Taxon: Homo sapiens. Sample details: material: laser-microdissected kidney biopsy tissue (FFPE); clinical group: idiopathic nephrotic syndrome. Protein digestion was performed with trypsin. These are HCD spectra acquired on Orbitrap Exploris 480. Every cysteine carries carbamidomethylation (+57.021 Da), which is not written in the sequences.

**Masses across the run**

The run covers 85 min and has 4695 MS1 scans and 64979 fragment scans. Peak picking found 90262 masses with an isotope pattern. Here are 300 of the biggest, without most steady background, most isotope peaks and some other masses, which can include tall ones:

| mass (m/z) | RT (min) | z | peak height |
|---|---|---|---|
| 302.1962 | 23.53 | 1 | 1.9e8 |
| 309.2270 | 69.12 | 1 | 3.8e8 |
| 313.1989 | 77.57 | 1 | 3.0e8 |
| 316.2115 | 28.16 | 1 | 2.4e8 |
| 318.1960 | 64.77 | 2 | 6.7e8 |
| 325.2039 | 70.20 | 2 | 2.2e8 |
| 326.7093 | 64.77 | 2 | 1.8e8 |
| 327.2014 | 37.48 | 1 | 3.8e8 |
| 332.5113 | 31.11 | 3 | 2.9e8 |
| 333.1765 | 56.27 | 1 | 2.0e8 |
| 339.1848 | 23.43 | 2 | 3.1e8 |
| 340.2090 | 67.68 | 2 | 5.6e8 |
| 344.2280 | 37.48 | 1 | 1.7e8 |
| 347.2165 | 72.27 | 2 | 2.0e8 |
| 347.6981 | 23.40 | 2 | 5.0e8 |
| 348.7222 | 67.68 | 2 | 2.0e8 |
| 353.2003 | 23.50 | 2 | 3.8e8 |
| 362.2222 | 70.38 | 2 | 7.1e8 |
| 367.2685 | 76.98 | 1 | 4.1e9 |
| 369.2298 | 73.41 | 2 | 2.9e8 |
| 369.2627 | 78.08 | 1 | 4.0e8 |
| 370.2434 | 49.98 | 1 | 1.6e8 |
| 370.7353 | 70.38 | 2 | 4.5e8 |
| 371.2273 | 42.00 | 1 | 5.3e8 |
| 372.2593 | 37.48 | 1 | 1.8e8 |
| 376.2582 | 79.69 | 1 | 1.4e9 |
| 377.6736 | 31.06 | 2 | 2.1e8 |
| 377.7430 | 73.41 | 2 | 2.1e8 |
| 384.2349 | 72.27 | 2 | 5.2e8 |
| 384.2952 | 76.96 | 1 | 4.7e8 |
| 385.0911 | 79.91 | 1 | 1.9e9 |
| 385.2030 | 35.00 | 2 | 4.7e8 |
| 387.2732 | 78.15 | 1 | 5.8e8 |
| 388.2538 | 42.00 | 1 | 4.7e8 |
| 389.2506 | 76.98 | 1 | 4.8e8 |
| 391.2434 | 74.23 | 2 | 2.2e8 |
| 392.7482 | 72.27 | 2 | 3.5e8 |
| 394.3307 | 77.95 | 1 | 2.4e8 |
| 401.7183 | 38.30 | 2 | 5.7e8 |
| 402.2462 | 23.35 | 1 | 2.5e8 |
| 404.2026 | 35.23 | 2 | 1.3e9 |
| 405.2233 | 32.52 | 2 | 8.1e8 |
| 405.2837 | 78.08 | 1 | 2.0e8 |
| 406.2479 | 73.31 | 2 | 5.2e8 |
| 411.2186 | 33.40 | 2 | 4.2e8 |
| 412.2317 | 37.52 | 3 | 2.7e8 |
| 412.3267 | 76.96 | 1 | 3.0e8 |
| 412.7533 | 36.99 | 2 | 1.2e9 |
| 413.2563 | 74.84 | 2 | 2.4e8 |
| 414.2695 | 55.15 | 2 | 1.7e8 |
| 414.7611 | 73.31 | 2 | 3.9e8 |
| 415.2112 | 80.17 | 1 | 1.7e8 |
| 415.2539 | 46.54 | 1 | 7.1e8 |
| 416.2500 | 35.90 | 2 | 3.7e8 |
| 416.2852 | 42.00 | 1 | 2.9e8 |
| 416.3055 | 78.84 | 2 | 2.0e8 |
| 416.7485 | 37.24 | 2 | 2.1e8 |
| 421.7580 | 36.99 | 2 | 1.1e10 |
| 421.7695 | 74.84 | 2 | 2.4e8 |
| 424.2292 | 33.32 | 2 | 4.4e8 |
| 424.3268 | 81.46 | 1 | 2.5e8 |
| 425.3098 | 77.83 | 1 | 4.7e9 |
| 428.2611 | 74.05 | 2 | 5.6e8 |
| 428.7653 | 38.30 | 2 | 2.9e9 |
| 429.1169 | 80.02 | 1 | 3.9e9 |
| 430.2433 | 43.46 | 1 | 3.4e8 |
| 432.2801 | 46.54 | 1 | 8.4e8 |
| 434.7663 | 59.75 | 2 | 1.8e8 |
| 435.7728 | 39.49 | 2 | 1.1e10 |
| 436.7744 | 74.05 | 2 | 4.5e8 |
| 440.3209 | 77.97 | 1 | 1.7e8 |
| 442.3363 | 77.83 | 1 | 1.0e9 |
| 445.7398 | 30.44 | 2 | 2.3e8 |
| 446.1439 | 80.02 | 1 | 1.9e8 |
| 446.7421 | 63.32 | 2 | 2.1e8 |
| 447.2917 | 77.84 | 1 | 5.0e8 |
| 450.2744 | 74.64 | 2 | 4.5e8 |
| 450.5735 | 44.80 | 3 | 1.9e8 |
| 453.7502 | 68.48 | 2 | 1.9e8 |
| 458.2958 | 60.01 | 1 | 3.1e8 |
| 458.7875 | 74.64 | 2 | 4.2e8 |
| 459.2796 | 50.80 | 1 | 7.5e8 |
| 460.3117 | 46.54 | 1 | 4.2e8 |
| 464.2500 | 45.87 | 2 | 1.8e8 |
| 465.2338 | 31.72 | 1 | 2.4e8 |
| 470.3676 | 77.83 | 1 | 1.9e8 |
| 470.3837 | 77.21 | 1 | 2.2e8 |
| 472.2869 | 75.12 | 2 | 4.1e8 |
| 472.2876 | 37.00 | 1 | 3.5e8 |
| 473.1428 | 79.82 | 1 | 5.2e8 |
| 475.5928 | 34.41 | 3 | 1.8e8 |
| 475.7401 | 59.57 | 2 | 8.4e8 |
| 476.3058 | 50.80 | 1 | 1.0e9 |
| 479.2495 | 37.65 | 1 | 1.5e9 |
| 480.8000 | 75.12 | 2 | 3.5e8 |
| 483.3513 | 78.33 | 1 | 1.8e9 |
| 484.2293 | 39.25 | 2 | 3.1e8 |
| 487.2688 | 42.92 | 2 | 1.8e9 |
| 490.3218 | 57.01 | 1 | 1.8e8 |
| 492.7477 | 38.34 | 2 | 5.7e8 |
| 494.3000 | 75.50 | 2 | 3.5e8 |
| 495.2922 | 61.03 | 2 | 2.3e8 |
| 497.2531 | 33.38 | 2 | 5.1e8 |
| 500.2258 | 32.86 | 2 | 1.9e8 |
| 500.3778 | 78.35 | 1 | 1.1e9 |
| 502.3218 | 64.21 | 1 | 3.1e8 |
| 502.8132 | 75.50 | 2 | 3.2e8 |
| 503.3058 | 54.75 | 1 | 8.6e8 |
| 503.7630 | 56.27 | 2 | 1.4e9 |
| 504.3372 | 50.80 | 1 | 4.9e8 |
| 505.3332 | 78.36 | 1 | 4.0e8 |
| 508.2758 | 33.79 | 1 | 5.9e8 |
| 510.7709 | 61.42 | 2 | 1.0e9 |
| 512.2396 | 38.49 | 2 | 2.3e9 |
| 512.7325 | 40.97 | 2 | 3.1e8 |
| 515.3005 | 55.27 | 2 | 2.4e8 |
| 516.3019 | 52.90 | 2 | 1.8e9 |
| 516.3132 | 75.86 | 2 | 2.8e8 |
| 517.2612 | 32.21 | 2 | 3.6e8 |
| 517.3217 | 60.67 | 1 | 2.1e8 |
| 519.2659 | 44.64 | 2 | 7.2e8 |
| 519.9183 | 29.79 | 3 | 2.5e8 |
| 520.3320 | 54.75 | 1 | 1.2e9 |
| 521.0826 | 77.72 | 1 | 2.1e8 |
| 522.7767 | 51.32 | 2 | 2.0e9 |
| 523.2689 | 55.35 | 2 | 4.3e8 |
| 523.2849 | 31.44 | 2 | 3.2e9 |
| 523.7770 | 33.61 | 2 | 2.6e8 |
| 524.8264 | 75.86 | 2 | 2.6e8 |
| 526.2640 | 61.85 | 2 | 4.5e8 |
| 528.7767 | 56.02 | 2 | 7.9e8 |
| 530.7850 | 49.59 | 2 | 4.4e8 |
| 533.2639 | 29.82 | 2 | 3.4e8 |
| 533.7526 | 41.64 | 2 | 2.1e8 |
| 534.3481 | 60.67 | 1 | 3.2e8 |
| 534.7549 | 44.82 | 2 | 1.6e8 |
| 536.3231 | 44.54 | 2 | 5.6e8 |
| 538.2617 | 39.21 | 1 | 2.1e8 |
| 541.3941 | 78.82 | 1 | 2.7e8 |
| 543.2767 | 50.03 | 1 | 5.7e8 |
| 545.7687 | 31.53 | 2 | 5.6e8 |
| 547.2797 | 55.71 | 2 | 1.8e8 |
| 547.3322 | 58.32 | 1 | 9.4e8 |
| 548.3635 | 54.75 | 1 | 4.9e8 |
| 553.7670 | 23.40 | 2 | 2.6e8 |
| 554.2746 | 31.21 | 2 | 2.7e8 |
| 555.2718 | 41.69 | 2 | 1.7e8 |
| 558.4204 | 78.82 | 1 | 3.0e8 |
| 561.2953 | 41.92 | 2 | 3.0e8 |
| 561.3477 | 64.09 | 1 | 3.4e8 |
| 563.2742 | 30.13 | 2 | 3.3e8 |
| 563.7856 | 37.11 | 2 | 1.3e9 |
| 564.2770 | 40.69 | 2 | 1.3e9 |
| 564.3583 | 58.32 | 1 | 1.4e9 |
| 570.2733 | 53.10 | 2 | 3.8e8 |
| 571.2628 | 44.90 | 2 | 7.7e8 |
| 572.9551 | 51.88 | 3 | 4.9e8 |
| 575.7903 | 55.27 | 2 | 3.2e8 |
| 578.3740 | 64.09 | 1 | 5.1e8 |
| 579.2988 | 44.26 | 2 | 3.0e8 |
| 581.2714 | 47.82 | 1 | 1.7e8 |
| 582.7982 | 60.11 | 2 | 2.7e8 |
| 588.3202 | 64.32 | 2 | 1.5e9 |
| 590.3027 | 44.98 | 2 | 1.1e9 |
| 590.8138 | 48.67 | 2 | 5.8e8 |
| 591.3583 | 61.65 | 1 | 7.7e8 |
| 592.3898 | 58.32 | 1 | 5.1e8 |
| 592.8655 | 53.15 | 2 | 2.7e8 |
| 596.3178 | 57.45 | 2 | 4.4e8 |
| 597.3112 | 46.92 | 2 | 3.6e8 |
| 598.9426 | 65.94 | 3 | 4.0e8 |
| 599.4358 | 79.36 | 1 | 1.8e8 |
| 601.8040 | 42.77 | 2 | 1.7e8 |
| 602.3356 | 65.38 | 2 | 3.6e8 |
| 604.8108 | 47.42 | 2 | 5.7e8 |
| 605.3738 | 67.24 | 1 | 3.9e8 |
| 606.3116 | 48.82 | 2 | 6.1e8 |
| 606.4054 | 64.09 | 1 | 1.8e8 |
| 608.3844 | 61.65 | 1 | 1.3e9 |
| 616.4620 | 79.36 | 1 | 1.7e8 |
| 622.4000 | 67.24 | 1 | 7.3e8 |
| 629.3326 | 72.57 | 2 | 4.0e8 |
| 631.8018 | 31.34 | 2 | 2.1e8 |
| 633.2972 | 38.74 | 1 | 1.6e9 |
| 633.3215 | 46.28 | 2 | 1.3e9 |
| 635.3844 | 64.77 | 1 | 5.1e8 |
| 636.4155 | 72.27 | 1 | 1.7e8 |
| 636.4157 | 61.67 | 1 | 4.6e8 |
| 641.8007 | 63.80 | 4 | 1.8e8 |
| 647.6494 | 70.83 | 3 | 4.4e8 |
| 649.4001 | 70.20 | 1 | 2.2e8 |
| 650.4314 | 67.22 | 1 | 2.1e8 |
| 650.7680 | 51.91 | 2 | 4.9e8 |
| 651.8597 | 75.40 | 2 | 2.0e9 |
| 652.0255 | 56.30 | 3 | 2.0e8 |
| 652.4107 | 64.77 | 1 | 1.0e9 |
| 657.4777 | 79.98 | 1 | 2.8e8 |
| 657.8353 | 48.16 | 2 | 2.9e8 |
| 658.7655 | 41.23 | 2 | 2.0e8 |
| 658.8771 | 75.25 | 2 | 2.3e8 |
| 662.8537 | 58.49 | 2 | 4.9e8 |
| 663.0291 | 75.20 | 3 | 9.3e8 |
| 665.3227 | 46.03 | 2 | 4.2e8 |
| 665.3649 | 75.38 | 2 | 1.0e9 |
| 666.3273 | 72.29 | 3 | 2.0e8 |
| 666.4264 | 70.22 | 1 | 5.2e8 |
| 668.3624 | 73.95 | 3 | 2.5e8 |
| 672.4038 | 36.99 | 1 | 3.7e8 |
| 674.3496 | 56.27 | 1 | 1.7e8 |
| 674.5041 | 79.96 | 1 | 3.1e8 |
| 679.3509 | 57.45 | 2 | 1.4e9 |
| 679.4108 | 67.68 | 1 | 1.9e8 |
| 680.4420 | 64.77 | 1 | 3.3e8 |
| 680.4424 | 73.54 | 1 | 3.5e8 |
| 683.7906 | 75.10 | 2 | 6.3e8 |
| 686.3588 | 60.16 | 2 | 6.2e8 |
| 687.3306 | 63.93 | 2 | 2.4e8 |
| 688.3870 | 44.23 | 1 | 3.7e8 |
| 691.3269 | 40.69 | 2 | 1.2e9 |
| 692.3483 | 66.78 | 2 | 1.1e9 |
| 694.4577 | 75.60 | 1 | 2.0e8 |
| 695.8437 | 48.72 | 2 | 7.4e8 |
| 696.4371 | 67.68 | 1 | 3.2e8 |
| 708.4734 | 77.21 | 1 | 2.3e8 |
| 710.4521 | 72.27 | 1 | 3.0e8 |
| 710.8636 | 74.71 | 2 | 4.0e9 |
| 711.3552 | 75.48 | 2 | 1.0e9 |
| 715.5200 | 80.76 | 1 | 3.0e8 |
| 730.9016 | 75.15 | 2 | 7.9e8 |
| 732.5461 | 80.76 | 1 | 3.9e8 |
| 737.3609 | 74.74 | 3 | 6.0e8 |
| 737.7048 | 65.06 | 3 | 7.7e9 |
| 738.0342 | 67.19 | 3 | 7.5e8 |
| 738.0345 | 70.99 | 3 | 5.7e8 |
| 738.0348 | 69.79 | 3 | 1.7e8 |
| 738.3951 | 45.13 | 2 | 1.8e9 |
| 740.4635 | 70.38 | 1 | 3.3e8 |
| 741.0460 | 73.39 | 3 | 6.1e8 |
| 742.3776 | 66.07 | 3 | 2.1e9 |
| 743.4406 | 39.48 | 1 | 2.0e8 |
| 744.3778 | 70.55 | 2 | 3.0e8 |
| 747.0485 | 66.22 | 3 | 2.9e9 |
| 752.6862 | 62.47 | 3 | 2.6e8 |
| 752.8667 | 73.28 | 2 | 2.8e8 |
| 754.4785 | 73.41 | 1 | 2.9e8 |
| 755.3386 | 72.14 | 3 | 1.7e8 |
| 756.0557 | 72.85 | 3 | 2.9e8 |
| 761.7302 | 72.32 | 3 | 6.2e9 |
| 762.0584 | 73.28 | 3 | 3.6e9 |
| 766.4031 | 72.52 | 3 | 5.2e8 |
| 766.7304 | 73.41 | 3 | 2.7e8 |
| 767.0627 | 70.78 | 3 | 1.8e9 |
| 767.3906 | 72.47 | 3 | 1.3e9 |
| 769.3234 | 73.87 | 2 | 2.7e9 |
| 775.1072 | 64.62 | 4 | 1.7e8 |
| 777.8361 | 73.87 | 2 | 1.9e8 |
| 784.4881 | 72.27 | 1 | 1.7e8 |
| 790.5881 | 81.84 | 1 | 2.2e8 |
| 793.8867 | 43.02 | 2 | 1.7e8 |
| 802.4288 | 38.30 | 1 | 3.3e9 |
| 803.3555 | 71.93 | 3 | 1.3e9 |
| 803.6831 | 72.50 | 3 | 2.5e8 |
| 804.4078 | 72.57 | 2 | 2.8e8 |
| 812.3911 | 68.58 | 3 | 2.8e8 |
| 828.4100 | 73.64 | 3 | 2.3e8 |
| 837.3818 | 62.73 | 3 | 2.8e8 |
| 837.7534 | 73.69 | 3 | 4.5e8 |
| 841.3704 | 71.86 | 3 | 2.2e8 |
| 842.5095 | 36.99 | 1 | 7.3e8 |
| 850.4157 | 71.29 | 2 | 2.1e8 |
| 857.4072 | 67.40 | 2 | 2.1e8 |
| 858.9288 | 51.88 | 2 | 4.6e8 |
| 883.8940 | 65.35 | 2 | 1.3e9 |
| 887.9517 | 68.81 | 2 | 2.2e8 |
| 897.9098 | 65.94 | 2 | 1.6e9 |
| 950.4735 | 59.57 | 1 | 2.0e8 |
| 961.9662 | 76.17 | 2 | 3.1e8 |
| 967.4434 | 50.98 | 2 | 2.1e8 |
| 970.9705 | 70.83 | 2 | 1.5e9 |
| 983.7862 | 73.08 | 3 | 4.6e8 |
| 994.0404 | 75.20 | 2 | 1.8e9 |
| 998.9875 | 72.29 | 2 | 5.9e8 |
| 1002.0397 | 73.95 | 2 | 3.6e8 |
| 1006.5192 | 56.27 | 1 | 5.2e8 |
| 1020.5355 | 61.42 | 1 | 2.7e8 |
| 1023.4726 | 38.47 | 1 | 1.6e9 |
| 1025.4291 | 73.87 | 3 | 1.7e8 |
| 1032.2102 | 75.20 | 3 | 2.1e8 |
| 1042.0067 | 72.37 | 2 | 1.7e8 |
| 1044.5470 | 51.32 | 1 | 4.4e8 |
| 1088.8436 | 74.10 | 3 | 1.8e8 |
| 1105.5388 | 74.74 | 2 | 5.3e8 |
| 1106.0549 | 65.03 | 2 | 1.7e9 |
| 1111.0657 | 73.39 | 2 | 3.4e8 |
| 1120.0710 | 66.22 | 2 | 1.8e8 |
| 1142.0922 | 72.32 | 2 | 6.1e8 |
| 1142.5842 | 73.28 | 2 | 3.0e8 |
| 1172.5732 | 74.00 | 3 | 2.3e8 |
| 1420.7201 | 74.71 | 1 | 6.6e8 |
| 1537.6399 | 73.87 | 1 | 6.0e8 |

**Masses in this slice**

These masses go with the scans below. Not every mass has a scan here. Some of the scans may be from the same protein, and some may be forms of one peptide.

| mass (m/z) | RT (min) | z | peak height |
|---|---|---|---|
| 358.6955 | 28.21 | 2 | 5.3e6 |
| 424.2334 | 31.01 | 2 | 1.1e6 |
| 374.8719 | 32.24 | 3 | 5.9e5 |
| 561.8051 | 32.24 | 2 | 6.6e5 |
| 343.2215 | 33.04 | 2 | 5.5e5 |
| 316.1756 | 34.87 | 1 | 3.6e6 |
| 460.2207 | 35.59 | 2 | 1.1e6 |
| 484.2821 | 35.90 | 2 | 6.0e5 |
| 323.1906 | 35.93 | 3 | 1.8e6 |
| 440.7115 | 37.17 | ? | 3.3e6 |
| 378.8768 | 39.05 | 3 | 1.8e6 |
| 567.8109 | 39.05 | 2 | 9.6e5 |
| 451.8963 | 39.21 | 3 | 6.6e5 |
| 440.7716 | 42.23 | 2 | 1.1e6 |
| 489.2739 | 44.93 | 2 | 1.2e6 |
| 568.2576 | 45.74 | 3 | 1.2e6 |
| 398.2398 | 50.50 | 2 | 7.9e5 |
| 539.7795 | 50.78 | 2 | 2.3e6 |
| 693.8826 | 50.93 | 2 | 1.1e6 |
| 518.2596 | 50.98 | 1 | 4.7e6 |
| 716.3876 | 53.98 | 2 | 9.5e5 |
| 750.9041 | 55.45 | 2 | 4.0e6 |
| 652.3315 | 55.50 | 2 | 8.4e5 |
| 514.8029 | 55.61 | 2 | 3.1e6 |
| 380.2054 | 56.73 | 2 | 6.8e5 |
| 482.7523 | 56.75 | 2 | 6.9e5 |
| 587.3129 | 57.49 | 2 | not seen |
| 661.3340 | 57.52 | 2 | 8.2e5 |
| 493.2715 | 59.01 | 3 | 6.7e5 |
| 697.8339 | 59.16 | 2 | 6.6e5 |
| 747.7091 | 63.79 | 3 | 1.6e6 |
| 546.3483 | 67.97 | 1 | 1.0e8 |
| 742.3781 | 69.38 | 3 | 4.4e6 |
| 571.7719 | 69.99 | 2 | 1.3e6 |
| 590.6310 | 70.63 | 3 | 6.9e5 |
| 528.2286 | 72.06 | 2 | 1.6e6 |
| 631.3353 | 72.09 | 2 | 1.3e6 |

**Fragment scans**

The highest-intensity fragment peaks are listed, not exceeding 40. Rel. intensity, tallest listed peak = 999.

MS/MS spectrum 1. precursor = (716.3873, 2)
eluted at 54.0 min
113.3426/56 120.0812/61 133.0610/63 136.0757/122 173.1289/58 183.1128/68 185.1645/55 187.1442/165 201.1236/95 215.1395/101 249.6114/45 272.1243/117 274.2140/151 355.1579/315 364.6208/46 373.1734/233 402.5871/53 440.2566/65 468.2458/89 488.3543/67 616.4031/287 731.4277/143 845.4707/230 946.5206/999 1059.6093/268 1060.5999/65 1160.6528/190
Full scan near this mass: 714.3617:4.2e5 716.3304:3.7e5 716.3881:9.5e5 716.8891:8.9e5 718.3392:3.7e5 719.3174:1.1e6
Peptide: none found

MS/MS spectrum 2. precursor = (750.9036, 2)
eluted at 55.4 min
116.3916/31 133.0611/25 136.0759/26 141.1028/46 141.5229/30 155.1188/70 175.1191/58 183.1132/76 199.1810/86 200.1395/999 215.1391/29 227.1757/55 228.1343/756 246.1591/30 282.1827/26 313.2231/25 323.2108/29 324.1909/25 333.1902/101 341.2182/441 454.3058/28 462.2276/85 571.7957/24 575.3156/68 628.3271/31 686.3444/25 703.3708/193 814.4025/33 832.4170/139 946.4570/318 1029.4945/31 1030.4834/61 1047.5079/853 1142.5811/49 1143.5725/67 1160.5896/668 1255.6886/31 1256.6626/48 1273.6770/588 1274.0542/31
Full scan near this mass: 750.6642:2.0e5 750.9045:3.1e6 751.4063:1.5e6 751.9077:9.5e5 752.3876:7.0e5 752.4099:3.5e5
Peptide: NILLTNEQLESAR [0.99]
Peak identities:
ion	m/z
a2	200.14
y9	1047.51
b2	228.13
y10	1160.59
y11	1273.68
b3	341.22
y8	946.46
y6	703.37
y7	832.42
y3	333.19
int(IL-CO)	199.18
y4	462.23
y5	575.32
y10-NH3	1143.57
y9-NH3	1030.48
y1	175.12
int(IL)	227.18
y10-H2O	1142.58
y11-NH3	1256.66
y7-H2O	814.40
y9-H2O	1029.49
y2	246.16
b3-H2O	323.21
int(LT)	215.14
b4	454.31
y6-NH3	686.34
a3	313.22
b3-NH3	324.19
y10-H2O^2+	571.80

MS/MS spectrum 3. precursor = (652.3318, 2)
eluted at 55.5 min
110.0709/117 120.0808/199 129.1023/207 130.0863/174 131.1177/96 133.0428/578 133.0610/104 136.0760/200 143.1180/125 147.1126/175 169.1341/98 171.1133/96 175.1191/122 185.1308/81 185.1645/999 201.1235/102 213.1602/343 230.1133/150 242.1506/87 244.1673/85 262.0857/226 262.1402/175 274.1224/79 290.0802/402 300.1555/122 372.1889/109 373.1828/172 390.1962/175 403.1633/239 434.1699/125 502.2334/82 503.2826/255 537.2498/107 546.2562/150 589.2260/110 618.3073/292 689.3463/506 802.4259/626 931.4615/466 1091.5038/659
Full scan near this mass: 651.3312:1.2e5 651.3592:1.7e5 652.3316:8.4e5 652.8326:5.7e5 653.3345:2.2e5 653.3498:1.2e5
Peptide: VLCELADLQDK [0.99]
Peak identities:
ion	m/z
a2	185.16
y9	1091.50
y7	802.43
imm C(cam)	133.04
y6	689.35
int(CE)	290.08
b2	213.16
y5	618.31
y4	503.28
int(LCE)	403.16
int(CE-CO)	262.09
y1-H2O	129.10
y2	262.14
y1	147.11
y3	390.20
y1-NH3	130.09
y9^2+	546.26
int(LAD)	300.16
y3-H2O	372.19
y9-H2O^2+	537.25
int(LQ)	242.15
b4	502.23
int(LC)	274.12

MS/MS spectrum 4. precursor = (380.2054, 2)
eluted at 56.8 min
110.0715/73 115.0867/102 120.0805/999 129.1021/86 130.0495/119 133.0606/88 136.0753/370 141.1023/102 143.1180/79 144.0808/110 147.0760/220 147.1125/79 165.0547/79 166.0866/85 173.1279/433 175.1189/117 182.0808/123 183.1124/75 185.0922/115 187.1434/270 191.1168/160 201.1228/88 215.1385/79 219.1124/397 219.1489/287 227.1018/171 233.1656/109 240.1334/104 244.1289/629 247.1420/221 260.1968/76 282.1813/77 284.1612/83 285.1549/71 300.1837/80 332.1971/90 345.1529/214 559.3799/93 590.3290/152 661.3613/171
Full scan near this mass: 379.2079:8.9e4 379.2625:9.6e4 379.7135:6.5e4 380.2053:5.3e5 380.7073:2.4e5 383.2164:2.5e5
Peptide: FALPSPQ [0.85]
Peak identities:
ion	m/z
imm F	120.08
y2	244.13
b2	219.11
y1	147.08
y2-NH3	227.10
a2	191.12
y1-NH3	130.05
b3	332.20
int(ALP)	282.18

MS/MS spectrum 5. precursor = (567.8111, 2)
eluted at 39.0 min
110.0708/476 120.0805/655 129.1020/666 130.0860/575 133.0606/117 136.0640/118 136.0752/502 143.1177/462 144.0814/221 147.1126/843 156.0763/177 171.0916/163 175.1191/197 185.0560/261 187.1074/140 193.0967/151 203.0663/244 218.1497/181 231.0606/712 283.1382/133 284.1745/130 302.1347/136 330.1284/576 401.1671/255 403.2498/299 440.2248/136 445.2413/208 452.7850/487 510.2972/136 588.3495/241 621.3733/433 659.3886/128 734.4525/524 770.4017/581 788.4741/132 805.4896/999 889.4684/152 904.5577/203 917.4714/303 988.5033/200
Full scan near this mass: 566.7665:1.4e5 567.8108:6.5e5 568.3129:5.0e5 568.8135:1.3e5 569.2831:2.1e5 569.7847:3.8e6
Peptide: DDVALK(me)NFAK [0.85]
Peak identities:
ion	m/z
y7	805.49
y1	147.11
b2	231.06
y1-H2O	129.10
imm F	120.08
b7	770.40
b3	330.13
y1-NH3	130.09
y6	734.45
y8^2+	452.79
y5	621.37
b8	917.47
y7^2+	403.25
b4	401.17
a2	203.07
y8	904.56
b9	988.50
y2	218.15
a3	302.13
y9^2+	510.30
y7-NH3	788.47

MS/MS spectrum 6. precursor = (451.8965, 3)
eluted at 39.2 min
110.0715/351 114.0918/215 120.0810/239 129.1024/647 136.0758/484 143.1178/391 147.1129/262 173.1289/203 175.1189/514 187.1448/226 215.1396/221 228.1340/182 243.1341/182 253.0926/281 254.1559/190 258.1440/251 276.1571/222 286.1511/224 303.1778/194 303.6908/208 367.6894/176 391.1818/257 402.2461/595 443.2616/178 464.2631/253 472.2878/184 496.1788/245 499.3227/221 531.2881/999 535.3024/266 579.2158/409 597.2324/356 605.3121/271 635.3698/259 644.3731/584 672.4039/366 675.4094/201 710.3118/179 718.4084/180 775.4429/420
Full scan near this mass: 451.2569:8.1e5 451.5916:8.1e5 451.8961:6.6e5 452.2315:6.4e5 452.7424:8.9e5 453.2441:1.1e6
Peptide: DHQDTLLEVQR [0.99]
Peak identities:
ion	m/z
y4	531.29
y3	402.25
y5	644.37
y1	175.12
b5-H2O	579.22
b5	597.23
imm H	110.07
b2	253.09
b4	496.18
int(TL-CO)	187.14
y2-NH3	286.15
int(TL)	215.14
y2	303.18
int(LE)	243.13
int(VQ)	228.13
b6	710.31

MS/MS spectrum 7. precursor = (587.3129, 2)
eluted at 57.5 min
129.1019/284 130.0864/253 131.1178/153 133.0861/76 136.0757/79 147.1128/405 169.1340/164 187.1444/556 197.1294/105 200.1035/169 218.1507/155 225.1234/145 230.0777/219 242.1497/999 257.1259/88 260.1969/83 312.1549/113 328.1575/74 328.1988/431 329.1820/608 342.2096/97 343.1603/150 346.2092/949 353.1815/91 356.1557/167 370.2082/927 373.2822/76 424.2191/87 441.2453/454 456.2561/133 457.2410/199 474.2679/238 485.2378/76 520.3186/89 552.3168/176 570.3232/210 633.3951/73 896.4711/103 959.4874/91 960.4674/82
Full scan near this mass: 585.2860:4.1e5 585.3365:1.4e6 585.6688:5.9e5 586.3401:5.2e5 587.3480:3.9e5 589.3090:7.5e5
Peptide: TLN(-nh3)NDIM(ox)LIK [0.40] or TLNN(-nh3)DIM(ox)LIK [0.35]
Localization is not certain.
Peak identities, assuming the first:
ion	m/z
a2	187.14
y1	147.11
y1-H2O	129.10
y1-NH3	130.09
b3	312.15
b2-H2O	197.13
y8	959.49
y4	520.32
y2	260.20
y3	373.28
y5	633.40

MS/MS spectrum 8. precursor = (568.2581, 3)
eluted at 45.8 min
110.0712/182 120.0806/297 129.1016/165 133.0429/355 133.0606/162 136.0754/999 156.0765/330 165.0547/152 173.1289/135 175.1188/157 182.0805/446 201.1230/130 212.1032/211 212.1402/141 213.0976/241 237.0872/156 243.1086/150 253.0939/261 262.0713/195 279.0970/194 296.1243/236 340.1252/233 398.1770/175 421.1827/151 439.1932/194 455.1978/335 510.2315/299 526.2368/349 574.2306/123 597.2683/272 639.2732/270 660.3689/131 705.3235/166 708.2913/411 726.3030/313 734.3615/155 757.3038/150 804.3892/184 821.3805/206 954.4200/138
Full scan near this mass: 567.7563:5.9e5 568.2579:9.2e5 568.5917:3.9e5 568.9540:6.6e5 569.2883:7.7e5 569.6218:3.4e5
Peptide: EGGQYGLVAACAAGGQGH [0.99]
Peak identities:
ion	m/z
imm Y	136.08
imm C(cam)	133.04
y6	526.24
y5	455.20
y1	156.08
y7	597.27
y2	213.10
b8	804.39
imm H	110.07
y4	398.18
b7	705.32
int(GGQ)	243.11
y8	757.30
b6-H2O	574.23

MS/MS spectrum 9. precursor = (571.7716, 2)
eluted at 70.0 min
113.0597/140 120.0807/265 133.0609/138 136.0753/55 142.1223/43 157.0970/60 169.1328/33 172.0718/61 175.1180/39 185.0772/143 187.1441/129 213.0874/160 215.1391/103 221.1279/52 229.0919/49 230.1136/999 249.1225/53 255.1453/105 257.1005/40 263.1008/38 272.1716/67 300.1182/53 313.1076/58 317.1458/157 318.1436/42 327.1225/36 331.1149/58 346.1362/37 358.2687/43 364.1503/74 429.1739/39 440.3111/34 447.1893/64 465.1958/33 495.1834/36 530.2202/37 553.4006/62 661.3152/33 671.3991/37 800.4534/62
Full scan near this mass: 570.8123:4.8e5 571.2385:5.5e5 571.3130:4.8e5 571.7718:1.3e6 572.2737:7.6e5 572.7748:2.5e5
Peptide: LTFDTTFSPN [0.70]
Peak identities:
ion	m/z
y2	230.11
imm F	120.08
y2-NH3	213.09
y3	317.15
y1	133.06
a2	187.14
b2	215.14
int(TFD)	364.15
y4-NH3	447.19
int(TF)	249.12
y3-NH3	300.12
int(TF-CO)	221.13
int(FD)	263.10
int(TFDT)	465.20
b6-H2O	661.32

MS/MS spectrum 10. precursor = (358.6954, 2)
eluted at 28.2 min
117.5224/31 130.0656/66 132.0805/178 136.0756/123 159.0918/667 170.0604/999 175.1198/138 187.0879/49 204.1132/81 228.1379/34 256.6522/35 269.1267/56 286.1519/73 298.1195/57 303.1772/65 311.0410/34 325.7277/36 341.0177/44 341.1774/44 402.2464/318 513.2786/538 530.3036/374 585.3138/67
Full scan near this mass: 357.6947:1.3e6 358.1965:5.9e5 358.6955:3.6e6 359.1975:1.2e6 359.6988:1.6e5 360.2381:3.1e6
Peptide: WAGGGIR [0.90]
Peak identities:
ion	m/z
imm W	159.09
y6-NH3	513.28
y6	530.30
y4	402.25
y1	175.12

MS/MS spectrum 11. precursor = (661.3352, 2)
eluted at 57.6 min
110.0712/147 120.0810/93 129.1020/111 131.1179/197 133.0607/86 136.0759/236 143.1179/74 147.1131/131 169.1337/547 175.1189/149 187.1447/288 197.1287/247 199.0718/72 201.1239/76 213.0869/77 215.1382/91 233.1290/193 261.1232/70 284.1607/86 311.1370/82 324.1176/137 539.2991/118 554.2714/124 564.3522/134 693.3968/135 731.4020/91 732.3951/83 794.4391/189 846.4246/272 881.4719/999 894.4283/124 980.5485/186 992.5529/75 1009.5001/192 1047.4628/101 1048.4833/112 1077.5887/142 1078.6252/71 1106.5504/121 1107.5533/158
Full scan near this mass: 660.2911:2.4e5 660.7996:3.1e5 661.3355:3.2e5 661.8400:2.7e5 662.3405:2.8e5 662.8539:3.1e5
Peptide: EDPVSTELIYR [0.99]
Peak identities:
ion	m/z
y7	881.47
imm Y	136.08
y6	794.44
y8	980.55
y1	175.12
y9	1077.59
b3-H2O	324.12
y5	693.40
y4	564.35
y9^2+	539.30
int(PVS)	284.16

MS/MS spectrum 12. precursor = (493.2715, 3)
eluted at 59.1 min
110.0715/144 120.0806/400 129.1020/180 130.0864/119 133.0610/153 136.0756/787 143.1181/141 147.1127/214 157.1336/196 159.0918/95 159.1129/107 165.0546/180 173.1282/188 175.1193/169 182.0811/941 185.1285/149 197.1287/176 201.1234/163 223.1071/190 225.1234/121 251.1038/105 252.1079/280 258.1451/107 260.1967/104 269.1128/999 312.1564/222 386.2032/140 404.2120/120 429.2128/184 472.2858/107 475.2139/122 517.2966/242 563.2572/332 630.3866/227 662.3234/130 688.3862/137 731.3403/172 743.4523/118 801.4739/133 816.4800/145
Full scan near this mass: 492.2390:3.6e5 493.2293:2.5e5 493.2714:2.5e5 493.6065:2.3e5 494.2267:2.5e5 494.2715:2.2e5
Peptide: NHPDVVSVILEQK [0.99]
Peak identities:
ion	m/z
b5	563.26
b2	252.11
y4	517.30
y5	630.39
int(PDV)	312.16
y1	147.11
y1-H2O	129.10
b7-H2O	731.34
y7	816.48
imm H	110.07
y3-H2O	386.20
b6	662.32
y3	404.21
y1-NH3	130.09
y2-NH3	258.15

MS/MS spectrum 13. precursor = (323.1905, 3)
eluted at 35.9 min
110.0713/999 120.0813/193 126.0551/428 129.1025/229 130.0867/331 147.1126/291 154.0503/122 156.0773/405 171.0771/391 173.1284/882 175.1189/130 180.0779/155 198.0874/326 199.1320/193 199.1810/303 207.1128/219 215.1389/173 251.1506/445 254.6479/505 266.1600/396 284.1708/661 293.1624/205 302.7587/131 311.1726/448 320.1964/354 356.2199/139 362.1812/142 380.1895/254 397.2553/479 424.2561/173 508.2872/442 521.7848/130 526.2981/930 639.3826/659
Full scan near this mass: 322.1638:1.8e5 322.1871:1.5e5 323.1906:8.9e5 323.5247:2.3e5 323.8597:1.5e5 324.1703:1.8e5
Peptide: QSLLELHK [0.99]
Peak identities:
ion	m/z
imm H	110.07
y4	526.30
y2	284.17
y5	639.38
y4-H2O^2+	254.65
y3	397.26
b3-H2O	311.17
int(LH)	251.15
y4-H2O	508.29
y2-H2O	266.16
y5^2+	320.20
y1-NH3	130.09
b2-H2O	198.09
y1	147.11
int(ELH)	380.19
y1-H2O	129.10
y3^2+	199.13
b4-H2O	424.26
int(ELH-H2O)	362.18
int(LLE)	356.22

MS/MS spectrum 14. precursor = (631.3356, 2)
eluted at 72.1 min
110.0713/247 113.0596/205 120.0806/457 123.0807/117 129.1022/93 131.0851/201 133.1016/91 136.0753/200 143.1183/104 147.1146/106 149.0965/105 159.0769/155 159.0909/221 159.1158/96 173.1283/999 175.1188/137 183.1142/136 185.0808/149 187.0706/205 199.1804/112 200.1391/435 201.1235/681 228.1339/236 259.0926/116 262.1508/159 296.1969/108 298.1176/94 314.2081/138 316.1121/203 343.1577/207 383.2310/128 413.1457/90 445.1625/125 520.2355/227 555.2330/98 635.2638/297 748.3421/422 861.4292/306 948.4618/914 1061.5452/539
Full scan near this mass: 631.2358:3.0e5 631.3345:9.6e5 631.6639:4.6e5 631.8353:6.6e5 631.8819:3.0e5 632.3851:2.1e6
Peptide: SIISLLDEESR [0.99]
Peak identities:
ion	m/z
a2	173.13
y8	948.46
b2	201.12
y9	1061.55
y6	748.34
y7	861.43
y5	635.26
y4	520.24
y2	262.15
b3	314.21
y1	175.12
b2-H2O	183.11
b4-H2O	383.23
int(EE)	259.09
b3-H2O	296.20

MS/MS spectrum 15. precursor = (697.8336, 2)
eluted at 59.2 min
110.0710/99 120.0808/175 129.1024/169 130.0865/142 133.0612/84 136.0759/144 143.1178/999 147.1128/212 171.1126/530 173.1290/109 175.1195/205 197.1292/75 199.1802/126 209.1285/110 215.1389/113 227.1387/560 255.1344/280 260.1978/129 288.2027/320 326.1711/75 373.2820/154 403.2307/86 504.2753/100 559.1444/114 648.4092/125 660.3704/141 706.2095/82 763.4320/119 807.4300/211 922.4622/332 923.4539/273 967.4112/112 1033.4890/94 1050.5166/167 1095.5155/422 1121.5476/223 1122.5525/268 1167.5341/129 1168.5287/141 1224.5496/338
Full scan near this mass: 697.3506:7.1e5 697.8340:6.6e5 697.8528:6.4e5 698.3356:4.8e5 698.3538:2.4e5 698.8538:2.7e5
Peptide: AVEGDCDFQLLK [0.99]
Peak identities:
ion	m/z
a2	143.12
b2	171.11
y9	1095.52
y10	1224.55
y7	923.45
y1	147.11
imm F	120.08
y1-H2O	129.10
y3	373.28
y1-NH3	130.09
y2	260.20
y5	648.41
y6	763.43

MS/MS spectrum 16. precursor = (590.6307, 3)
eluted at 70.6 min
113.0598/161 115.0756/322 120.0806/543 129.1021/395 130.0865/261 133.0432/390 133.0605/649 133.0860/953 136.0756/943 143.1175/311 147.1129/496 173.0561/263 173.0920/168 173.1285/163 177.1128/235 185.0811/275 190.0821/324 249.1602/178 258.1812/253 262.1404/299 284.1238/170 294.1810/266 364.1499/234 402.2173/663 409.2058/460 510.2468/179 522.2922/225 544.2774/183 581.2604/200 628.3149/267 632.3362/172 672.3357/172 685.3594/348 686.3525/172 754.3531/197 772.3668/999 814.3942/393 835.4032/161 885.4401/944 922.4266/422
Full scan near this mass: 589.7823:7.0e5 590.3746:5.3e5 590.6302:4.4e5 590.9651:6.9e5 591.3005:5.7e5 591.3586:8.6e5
Peptide: K(me)MGAPESGLAEYLFDK [0.85]
Peak identities:
ion	m/z
b8	772.37
b9	885.44
imm Y	136.08
b4	402.22
imm F	120.08
y1	147.11
y3	409.21
y1-H2O	129.10
y6	814.39
y5	685.36
y2	262.14
b6	628.31
y1-NH3	130.09
int(AEY)	364.15
y4	522.29
b8-H2O	754.35
b13-H2O^2+	672.34

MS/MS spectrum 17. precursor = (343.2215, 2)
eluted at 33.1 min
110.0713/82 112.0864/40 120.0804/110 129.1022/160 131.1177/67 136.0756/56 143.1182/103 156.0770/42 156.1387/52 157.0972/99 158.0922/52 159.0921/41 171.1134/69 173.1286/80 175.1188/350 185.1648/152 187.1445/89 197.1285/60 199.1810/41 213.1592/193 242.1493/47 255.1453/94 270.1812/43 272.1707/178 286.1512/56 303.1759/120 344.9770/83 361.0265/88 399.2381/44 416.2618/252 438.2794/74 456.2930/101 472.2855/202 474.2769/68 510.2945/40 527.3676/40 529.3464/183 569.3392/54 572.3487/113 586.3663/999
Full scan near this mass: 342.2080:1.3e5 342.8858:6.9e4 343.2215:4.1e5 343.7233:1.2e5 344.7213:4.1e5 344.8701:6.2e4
Peptide: VGLGLAR [0.45] or VAVLGAR [0.10]
More than one peptide fits the precursor and some of the fragments.
Peak identities, assuming the first:
ion	m/z
y6	586.37
y1	175.12
y4	416.26
y5	529.35
a2	129.10
int(GL-CO)	143.12
b2	157.10
int(GL)	171.11
y6-NH3	569.34
y1-NH3	158.09
int(GLA)	242.15
y4-NH3	399.24
b3	270.18
imm R-NH3	112.09

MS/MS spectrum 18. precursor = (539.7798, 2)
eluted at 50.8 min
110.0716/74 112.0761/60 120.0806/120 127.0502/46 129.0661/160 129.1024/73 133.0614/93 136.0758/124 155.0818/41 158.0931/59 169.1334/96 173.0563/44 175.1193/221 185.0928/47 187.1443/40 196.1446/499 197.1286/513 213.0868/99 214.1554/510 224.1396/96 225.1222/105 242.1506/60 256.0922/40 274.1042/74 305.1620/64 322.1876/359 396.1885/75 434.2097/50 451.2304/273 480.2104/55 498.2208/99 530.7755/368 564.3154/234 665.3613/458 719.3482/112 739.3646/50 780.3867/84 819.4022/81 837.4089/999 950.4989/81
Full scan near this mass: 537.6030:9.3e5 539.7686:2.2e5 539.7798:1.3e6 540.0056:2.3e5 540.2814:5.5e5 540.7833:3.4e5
Peptide: QIGDTIEFR [0.99]
Peak identities:
ion	m/z
y7	837.41
a2	214.16
y5	665.36
precursor-H2O^2+	530.78
y2	322.19
y3	451.23
y4	564.32
y1	175.12
imm F	120.08
b2-NH3	225.12
b5-NH3	498.22
b2-H2O	224.14
y6	780.39
y7-H2O	819.40
y8	950.50
b4-H2O	396.19
int(GDT)	274.10
y2-NH3	305.16
b2	242.15
y1-NH3	158.09
b7-H2O	739.36
int(GD)	173.06
int(GDT-H2O)	256.09

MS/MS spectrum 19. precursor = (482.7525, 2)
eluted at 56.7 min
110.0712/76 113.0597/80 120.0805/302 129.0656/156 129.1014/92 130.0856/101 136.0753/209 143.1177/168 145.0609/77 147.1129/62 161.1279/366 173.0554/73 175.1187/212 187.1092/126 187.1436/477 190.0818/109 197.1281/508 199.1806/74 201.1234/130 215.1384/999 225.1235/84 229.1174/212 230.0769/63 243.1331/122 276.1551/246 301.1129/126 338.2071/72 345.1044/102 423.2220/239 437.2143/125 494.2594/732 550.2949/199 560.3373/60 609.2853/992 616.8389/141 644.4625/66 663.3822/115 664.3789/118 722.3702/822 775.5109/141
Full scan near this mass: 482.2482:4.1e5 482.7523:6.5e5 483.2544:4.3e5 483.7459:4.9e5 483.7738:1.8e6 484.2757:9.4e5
Peptide: not identified

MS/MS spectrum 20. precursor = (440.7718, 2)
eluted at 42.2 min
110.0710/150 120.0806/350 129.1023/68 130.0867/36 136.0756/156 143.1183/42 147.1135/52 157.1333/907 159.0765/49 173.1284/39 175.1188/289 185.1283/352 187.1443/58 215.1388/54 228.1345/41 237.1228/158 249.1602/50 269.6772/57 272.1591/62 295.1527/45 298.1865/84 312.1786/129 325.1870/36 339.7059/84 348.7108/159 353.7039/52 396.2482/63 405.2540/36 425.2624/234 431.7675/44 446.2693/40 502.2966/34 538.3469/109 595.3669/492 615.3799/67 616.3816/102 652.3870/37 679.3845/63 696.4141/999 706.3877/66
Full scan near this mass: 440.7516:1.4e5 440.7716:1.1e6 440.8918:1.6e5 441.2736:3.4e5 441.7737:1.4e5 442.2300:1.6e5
Peptide: ALTGLLHR [0.99]
Peak identities:
ion	m/z
y6	696.41
a2	157.13
y5	595.37
b2	185.13
y1	175.12
y3	425.26
y6^2+	348.71
imm H	110.07
y2	312.18
y4	538.35
y5^2+	298.19
y6-H2O^2+	339.71
y6-NH3	679.38
y7-H2O^2+	396.25
int(LTG)	272.16
int(LT-CO)	187.14
y4^2+	269.68
int(LT)	215.14
int(TG)	159.08
y2-NH3	295.15
precursor-H2O^2+	431.77
y7^2+	405.25
b4-H2O	325.19

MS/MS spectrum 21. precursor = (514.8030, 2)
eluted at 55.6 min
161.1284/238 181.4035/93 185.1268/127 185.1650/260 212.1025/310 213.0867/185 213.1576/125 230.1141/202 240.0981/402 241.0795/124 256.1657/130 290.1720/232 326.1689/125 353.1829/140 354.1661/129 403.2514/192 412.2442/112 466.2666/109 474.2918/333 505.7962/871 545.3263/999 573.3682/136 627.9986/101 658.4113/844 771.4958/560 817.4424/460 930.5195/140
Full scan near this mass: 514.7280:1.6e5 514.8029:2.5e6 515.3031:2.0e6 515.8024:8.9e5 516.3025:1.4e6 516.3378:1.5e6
Peptide: QEILAALE(me)K [0.55] or QEILAALEK(me) [0.35]
Localization is not certain.
Peak identities, assuming the first:
ion	m/z
y5	545.33
precursor-H2O^2+	505.80
y6	658.41
y7	771.50
b2-H2O	240.10
y4	474.29
y2	290.17
a2	230.11
y3	403.25
b3-H2O	353.18
int(LAA)	256.17
b3-NH3	354.17
int(LA)	185.13
b2-NH3	241.08
b4-H2O	466.27

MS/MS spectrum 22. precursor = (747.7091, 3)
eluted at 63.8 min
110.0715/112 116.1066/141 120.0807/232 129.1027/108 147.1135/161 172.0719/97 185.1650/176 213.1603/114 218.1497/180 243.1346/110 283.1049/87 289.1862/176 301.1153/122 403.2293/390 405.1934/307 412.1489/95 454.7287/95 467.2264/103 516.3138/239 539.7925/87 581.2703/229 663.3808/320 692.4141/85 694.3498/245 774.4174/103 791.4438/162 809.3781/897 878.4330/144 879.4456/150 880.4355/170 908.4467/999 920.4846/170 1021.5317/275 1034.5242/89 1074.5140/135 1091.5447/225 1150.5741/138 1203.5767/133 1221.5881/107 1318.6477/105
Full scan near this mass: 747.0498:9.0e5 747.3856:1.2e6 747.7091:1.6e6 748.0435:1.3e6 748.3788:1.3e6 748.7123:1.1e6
Peptide: LGEH(ox)NIEVLEGNEQFINAAK [0.65]
Peak identities:
ion	m/z
b8	908.45
b7	809.38
y4	403.23
y6	663.38
b7^2+	405.19
b9	1021.53
y5	516.31
imm F	120.08
y10	1091.54
y2	218.15
y3	289.19
int(VL-CO)	185.17
y8	920.48
y7	791.44
y1	147.11
b10	1150.57
y10-NH3	1074.51
int(EGN)	301.12
int(VL)	213.16
imm H	110.07
int(IE)	243.13
y1-H2O	129.10
y7-NH3	774.42
int(GN)	172.07
b8^2+	454.73
y9	1034.52
int(EH(ox))	283.10

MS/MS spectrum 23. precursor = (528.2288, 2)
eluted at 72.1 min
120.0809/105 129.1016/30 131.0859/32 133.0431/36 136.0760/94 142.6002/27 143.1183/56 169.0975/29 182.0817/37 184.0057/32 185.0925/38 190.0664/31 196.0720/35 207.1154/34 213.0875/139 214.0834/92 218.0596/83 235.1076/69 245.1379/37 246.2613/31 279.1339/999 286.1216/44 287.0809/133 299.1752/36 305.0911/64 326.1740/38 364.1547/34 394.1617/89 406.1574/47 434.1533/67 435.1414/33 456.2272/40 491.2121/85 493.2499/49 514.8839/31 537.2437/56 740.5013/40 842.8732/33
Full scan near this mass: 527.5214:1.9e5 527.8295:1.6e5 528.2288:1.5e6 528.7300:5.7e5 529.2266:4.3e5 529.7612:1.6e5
Peptide: GCSFLPDPY [0.99]
Peak identities:
ion	m/z
y2	279.13
int(PD)	213.09
b3-H2O	287.08
imm F	120.08
imm Y	136.08
y3	394.16
y4	491.21
b2	218.06
int(SF)	235.11
b4-H2O	434.15
b3	305.09
int(LPD)	326.17
int(PD-CO)	185.09
y1	182.08
imm C(cam)	133.04
a2	190.07

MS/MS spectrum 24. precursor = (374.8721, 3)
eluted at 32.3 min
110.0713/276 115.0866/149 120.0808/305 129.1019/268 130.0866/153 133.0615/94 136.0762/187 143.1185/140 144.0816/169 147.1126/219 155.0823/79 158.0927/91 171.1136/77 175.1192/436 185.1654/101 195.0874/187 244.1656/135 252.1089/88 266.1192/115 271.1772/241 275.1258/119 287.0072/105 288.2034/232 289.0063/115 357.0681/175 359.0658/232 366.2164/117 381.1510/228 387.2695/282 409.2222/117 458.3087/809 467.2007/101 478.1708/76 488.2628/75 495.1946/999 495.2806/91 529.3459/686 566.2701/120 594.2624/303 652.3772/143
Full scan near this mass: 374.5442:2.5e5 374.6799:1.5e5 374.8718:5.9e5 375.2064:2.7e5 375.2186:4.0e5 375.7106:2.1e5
Peptide: HGGENVAAVLR [0.99]
Peak identities:
ion	m/z
b5	495.19
y4	458.31
y5	529.35
y1	175.12
b6	594.26
y3	387.27
imm H	110.07
y2-NH3	271.18
y2	288.20
b4	381.15
b2	195.09
int(VA-CO)	143.12
a6	566.27
a5	467.20
y1-NH3	158.09
b3	252.11
int(VA)	171.11
b5-NH3	478.17

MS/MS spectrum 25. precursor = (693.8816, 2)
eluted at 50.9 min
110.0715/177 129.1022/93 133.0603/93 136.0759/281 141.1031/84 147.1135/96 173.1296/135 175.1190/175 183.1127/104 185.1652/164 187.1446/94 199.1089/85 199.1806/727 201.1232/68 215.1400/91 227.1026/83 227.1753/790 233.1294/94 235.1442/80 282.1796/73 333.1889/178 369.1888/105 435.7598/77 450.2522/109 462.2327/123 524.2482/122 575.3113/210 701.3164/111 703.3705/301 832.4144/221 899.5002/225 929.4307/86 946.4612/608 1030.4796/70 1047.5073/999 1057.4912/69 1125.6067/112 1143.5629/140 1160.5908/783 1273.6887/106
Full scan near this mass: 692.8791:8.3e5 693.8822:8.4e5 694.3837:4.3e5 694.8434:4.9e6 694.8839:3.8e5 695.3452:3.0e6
Against scan 2, the neutral mass is about 114.04 Da lighter. Recurring here: that scan's y4, y5, y6, y7, y8, y9, y10 and y11. Moved by the same mass: that scan's b3 to 227.18 (b2 here).
Peptide: ILLTNEQLESAR [0.99]
Peak identities:
ion	m/z
y9	1047.51
b2	227.18
y10	1160.59
a2	199.18
y8	946.46
y6	703.37
y7	832.41
y5	575.31
y3	333.19
y1	175.12
y10-NH3	1143.56
y4	462.23
y11	1273.69
int(LT-CO)	187.14
int(LT)	215.14
y8-NH3	929.43
y9-NH3	1030.48

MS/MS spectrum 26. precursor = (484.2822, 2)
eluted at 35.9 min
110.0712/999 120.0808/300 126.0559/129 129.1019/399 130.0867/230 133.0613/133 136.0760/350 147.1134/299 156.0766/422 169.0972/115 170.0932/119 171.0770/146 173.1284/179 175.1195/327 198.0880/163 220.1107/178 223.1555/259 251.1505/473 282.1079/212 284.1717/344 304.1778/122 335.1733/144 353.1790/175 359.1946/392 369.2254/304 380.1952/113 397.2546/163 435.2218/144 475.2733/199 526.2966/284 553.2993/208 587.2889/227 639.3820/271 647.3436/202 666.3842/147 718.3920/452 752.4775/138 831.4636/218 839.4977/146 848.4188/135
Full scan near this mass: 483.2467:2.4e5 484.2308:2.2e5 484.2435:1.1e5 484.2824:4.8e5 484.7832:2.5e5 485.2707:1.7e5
The same neutral mass as scan 13, in a different charge state and at about the same time. The peaks in common include that scan's y1, y2, y3, y4 and y5.
Peptide: QSLLELHK [0.99]
Peak identities:
ion	m/z
imm H	110.07
y1-H2O	129.10
y2	284.17
y1	147.11
y4	526.30
y5	639.38
y1-NH3	130.09
b5-H2O	553.30
precursor-H2O^2+	475.27
b2-H2O	198.09
y3	397.25
b6-H2O	666.38
y7	839.50
int(ELH)	380.20

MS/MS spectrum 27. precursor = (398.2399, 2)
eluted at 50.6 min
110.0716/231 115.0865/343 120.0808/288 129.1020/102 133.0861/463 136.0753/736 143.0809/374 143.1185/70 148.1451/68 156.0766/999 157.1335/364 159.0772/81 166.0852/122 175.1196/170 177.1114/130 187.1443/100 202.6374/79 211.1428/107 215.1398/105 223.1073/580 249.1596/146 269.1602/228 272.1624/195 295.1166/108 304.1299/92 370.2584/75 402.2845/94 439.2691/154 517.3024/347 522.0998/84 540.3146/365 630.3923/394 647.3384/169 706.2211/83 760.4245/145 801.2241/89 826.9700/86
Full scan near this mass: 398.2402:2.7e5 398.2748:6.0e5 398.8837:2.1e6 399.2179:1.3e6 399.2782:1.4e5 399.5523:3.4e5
Peptide: AALTGLLH [0.99]
Peak identities:
ion	m/z
y1	156.08
b2	143.08
y5	540.31
a2	115.09
imm H	110.07
y2	269.16
int(LTG)	272.16
y4	439.27

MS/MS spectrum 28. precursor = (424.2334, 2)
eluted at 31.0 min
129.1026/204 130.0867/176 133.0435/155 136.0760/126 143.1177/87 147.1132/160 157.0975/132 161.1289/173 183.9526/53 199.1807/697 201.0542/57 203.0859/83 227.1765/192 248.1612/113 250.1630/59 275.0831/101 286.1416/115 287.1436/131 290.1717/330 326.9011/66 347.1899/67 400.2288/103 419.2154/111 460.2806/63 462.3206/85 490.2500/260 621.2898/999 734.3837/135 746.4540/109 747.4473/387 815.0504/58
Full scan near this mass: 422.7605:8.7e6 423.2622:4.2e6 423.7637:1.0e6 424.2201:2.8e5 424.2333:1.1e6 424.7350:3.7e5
Peptide: LIMAEE(me)K [0.90]
Peak identities:
ion	m/z
y5	621.29
a2	199.18
y2	290.17
y4	490.25
y1-H2O	129.10
b2	227.18
y1-NH3	130.09
y1	147.11
y6	734.38
y3	419.22
int(MA)	203.09

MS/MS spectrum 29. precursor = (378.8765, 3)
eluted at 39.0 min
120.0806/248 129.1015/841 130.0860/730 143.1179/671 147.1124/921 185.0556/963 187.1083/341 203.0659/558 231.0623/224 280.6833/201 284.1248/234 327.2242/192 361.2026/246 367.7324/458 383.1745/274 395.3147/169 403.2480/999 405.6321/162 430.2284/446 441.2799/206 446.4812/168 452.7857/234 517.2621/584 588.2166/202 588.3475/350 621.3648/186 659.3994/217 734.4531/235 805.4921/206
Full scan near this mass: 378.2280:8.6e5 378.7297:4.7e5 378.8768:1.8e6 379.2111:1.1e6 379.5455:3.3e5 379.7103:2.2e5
The same neutral mass as scan 5, at another charge and at about the same time. Shared peaks include that scan's b2, y1, y5, y6, y7, y7^2+ and y8^2+.
Peptide: DDVALK(me)NFAK [0.85]
Peak identities:
ion	m/z
y7^2+	403.25
y1	147.11
y1-H2O	129.10
y1-NH3	130.09
a2	203.07
y6^2+	367.73
imm F	120.08
y6	734.45
y8^2+	452.79
b2	231.06
y7	805.49
int(ALK(me)N)	441.28
y5	621.36

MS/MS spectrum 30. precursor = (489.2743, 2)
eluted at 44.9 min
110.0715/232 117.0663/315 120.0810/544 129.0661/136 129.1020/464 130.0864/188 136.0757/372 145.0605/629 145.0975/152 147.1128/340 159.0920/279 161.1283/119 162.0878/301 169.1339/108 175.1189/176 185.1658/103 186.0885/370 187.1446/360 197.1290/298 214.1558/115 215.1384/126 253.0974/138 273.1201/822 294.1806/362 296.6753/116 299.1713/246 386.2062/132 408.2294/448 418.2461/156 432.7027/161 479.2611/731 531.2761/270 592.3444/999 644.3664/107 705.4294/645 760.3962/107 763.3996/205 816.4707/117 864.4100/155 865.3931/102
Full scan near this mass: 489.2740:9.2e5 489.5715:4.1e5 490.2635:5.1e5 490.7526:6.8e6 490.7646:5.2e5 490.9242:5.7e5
Peptide: SGQILANFK [0.99]
Peak identities:
ion	m/z
y5	592.34
b3	273.12
y4	479.26
y6	705.43
b2	145.06
imm F	120.08
y1-H2O	129.10
y3	408.23
int(GQ)	186.09
y2	294.18
y1	147.11
a2	117.07
int(GQI)	299.17
y1-NH3	130.09
b4	386.21
y5^2+	296.68

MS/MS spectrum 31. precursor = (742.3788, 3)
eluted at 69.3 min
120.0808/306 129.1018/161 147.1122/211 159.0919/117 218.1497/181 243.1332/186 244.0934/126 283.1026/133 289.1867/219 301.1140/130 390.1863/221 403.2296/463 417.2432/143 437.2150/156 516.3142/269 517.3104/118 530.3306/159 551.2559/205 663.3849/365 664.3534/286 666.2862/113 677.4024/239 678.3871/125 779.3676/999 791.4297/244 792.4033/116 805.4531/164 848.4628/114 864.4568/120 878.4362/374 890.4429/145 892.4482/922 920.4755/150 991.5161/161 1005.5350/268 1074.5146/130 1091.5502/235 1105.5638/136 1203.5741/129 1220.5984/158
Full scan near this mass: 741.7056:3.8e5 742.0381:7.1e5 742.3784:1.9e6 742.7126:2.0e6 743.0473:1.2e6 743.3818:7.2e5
Peptide: LGEHNIEVLEGNEQFINAAK [0.99]
Peak identities:
ion	m/z
b8	892.45
y4	403.23
y6	663.38
imm F	120.08
b6	664.35
y5	516.31
b9	1005.54
y7	791.43
y10	1091.55
y3	289.19
y1	147.11
b5	551.26
int(IE)	243.13
y2	218.15
y1-H2O	129.10
y11	1220.60
b4	437.22
y8	920.48
int(EGN-H2O)	283.10
int(EGN)	301.11
y10-NH3	1074.51
y11-NH3	1203.57
int(NE)	244.09
a8	864.46

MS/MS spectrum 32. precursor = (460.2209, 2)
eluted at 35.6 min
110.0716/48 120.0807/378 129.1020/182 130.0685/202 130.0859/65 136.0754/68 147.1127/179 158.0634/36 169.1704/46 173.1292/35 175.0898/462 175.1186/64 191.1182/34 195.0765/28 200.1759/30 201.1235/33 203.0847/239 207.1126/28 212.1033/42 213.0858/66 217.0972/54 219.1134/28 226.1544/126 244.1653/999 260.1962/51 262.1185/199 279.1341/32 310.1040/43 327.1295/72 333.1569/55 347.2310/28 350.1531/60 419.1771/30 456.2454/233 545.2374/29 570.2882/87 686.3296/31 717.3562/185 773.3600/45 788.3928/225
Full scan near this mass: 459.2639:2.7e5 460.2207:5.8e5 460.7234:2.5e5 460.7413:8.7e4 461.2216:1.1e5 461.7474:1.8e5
Peptide: MAFNPDPK [0.99]
Peak identities:
ion	m/z
y2	244.17
a2	175.09
imm F	120.08
b2	203.08
y4	456.25
y7	788.39
int(FN)	262.12
y6	717.36
y1-H2O	129.10
y1	147.11
y2-H2O	226.15
y5	570.29
int(NPD)	327.13
int(PD)	213.09
y1-NH3	130.09
b3	350.15
int(AFN)	333.16
int(NP)	212.10
int(AF-CO)	191.12
int(AF)	219.11

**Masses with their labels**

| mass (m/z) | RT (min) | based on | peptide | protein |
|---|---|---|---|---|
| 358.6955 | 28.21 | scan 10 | WAGGGIR | DPP7 |
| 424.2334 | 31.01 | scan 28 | LIMAEE(me)K | HADHB (or a close relative) |
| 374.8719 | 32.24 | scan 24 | HGGENVAAVLR | ILVBL |
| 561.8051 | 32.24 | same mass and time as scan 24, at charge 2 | HGGENVAAVLR | ILVBL |
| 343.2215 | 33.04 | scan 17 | VGLGLAR (only a guess) | - |
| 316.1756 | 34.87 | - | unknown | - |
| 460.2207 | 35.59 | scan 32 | MAFNPDPK | CPT2 |
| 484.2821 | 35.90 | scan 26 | QSLLELHK | FTH1 |
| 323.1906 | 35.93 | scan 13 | QSLLELHK | FTH1 |
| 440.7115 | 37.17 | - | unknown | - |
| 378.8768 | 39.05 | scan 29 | DDVALK(me)NFAK | FTH1 |
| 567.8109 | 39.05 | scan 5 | DDVALK(me)NFAK | FTH1 |
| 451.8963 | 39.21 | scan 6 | DHQDTLLEVQR | MYO7B |
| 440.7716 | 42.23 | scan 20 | ALTGLLHR | HADHB |
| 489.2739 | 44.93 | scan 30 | SGQILANFK | HADHB |
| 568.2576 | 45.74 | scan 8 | EGGQYGLVAACAAGGQGH | HADHB |
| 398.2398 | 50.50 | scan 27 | AALTGLLH | HADHB |
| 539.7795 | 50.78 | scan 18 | QIGDTIEFR | CYB5R3 |
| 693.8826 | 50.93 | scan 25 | ILLTNEQLESAR | SFXN1 |
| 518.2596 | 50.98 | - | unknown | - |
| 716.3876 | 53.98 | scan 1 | unknown | - |
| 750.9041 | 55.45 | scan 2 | NILLTNEQLESAR | SFXN1 |
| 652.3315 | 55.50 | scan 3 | VLCELADLQDK | TCP1 |
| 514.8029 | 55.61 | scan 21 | QEILAALE(me)K (site uncertain) | PSAP |
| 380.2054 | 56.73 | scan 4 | FALPSPQ | CYB5R3 |
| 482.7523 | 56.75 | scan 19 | unknown | - |
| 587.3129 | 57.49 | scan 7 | TLN(-nh3)NDIM(ox)LIK (only a guess) | PRSS1, if the peptide is right |
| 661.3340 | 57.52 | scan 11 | EDPVSTELIYR | MYO7B |
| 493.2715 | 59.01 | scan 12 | NHPDVVSVILEQK | ANKFY1 |
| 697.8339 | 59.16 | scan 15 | AVEGDCDFQLLK | AHSG |
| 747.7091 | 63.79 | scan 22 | LGEH(ox)NIEVLEGNEQFINAAK (uncertain) | PRSS1 (or a close relative), if the peptide is right |
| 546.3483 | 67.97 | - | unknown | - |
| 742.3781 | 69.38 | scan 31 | LGEHNIEVLEGNEQFINAAK | PRSS1 (or a close relative) |
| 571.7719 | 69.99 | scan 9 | LTFDTTFSPN (uncertain) | VDAC2, if the peptide is right |
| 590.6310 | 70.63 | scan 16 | K(me)MGAPESGLAEYLFDK | FTH1 |
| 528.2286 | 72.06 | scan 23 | GCSFLPDPY | PSAP |
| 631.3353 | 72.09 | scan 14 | SIISLLDEESR | MYO7B |

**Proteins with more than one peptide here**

- Scans 2 and 25: 2 peptides of Sideroflexin-1 (SFXN1, Q9H9B4). These scans cover residues 36-48 of its 322 residues.
- Scans 4 and 18: 2 peptides of NADH-cytochrome b5 reductase 3 (CYB5R3, P00387). These scans cover residues 62-68 and 135-143 of its 301 residues.
- Scans 5, 13, 16, 26 and 29: 3 peptides of Ferritin heavy chain (FTH1, P02794). These scans cover residues 45-54, 113-120 and 158-173 of its 183 residues.
- Scans 6, 11 and 14: 3 peptides of Unconventional myosin-VIIb (MYO7B, Q6PIF6). These scans cover residues 505-515, 749-759 and 1298-1308 of its 2116 residues.
- Scans 8, 20, 27, 28 and 30: 5 peptides of Trifunctional enzyme subunit beta, mitochondrial (HADHB, P55084). These scans cover residues 82-90, 319-325, 383-391 and 448-465 of its 474 residues. 1 of the peptides could also come from a close relative.
- Scans 21 and 23: 2 peptides of Prosaposin (PSAP, P07602). These scans cover residues 430-447 of its 524 residues.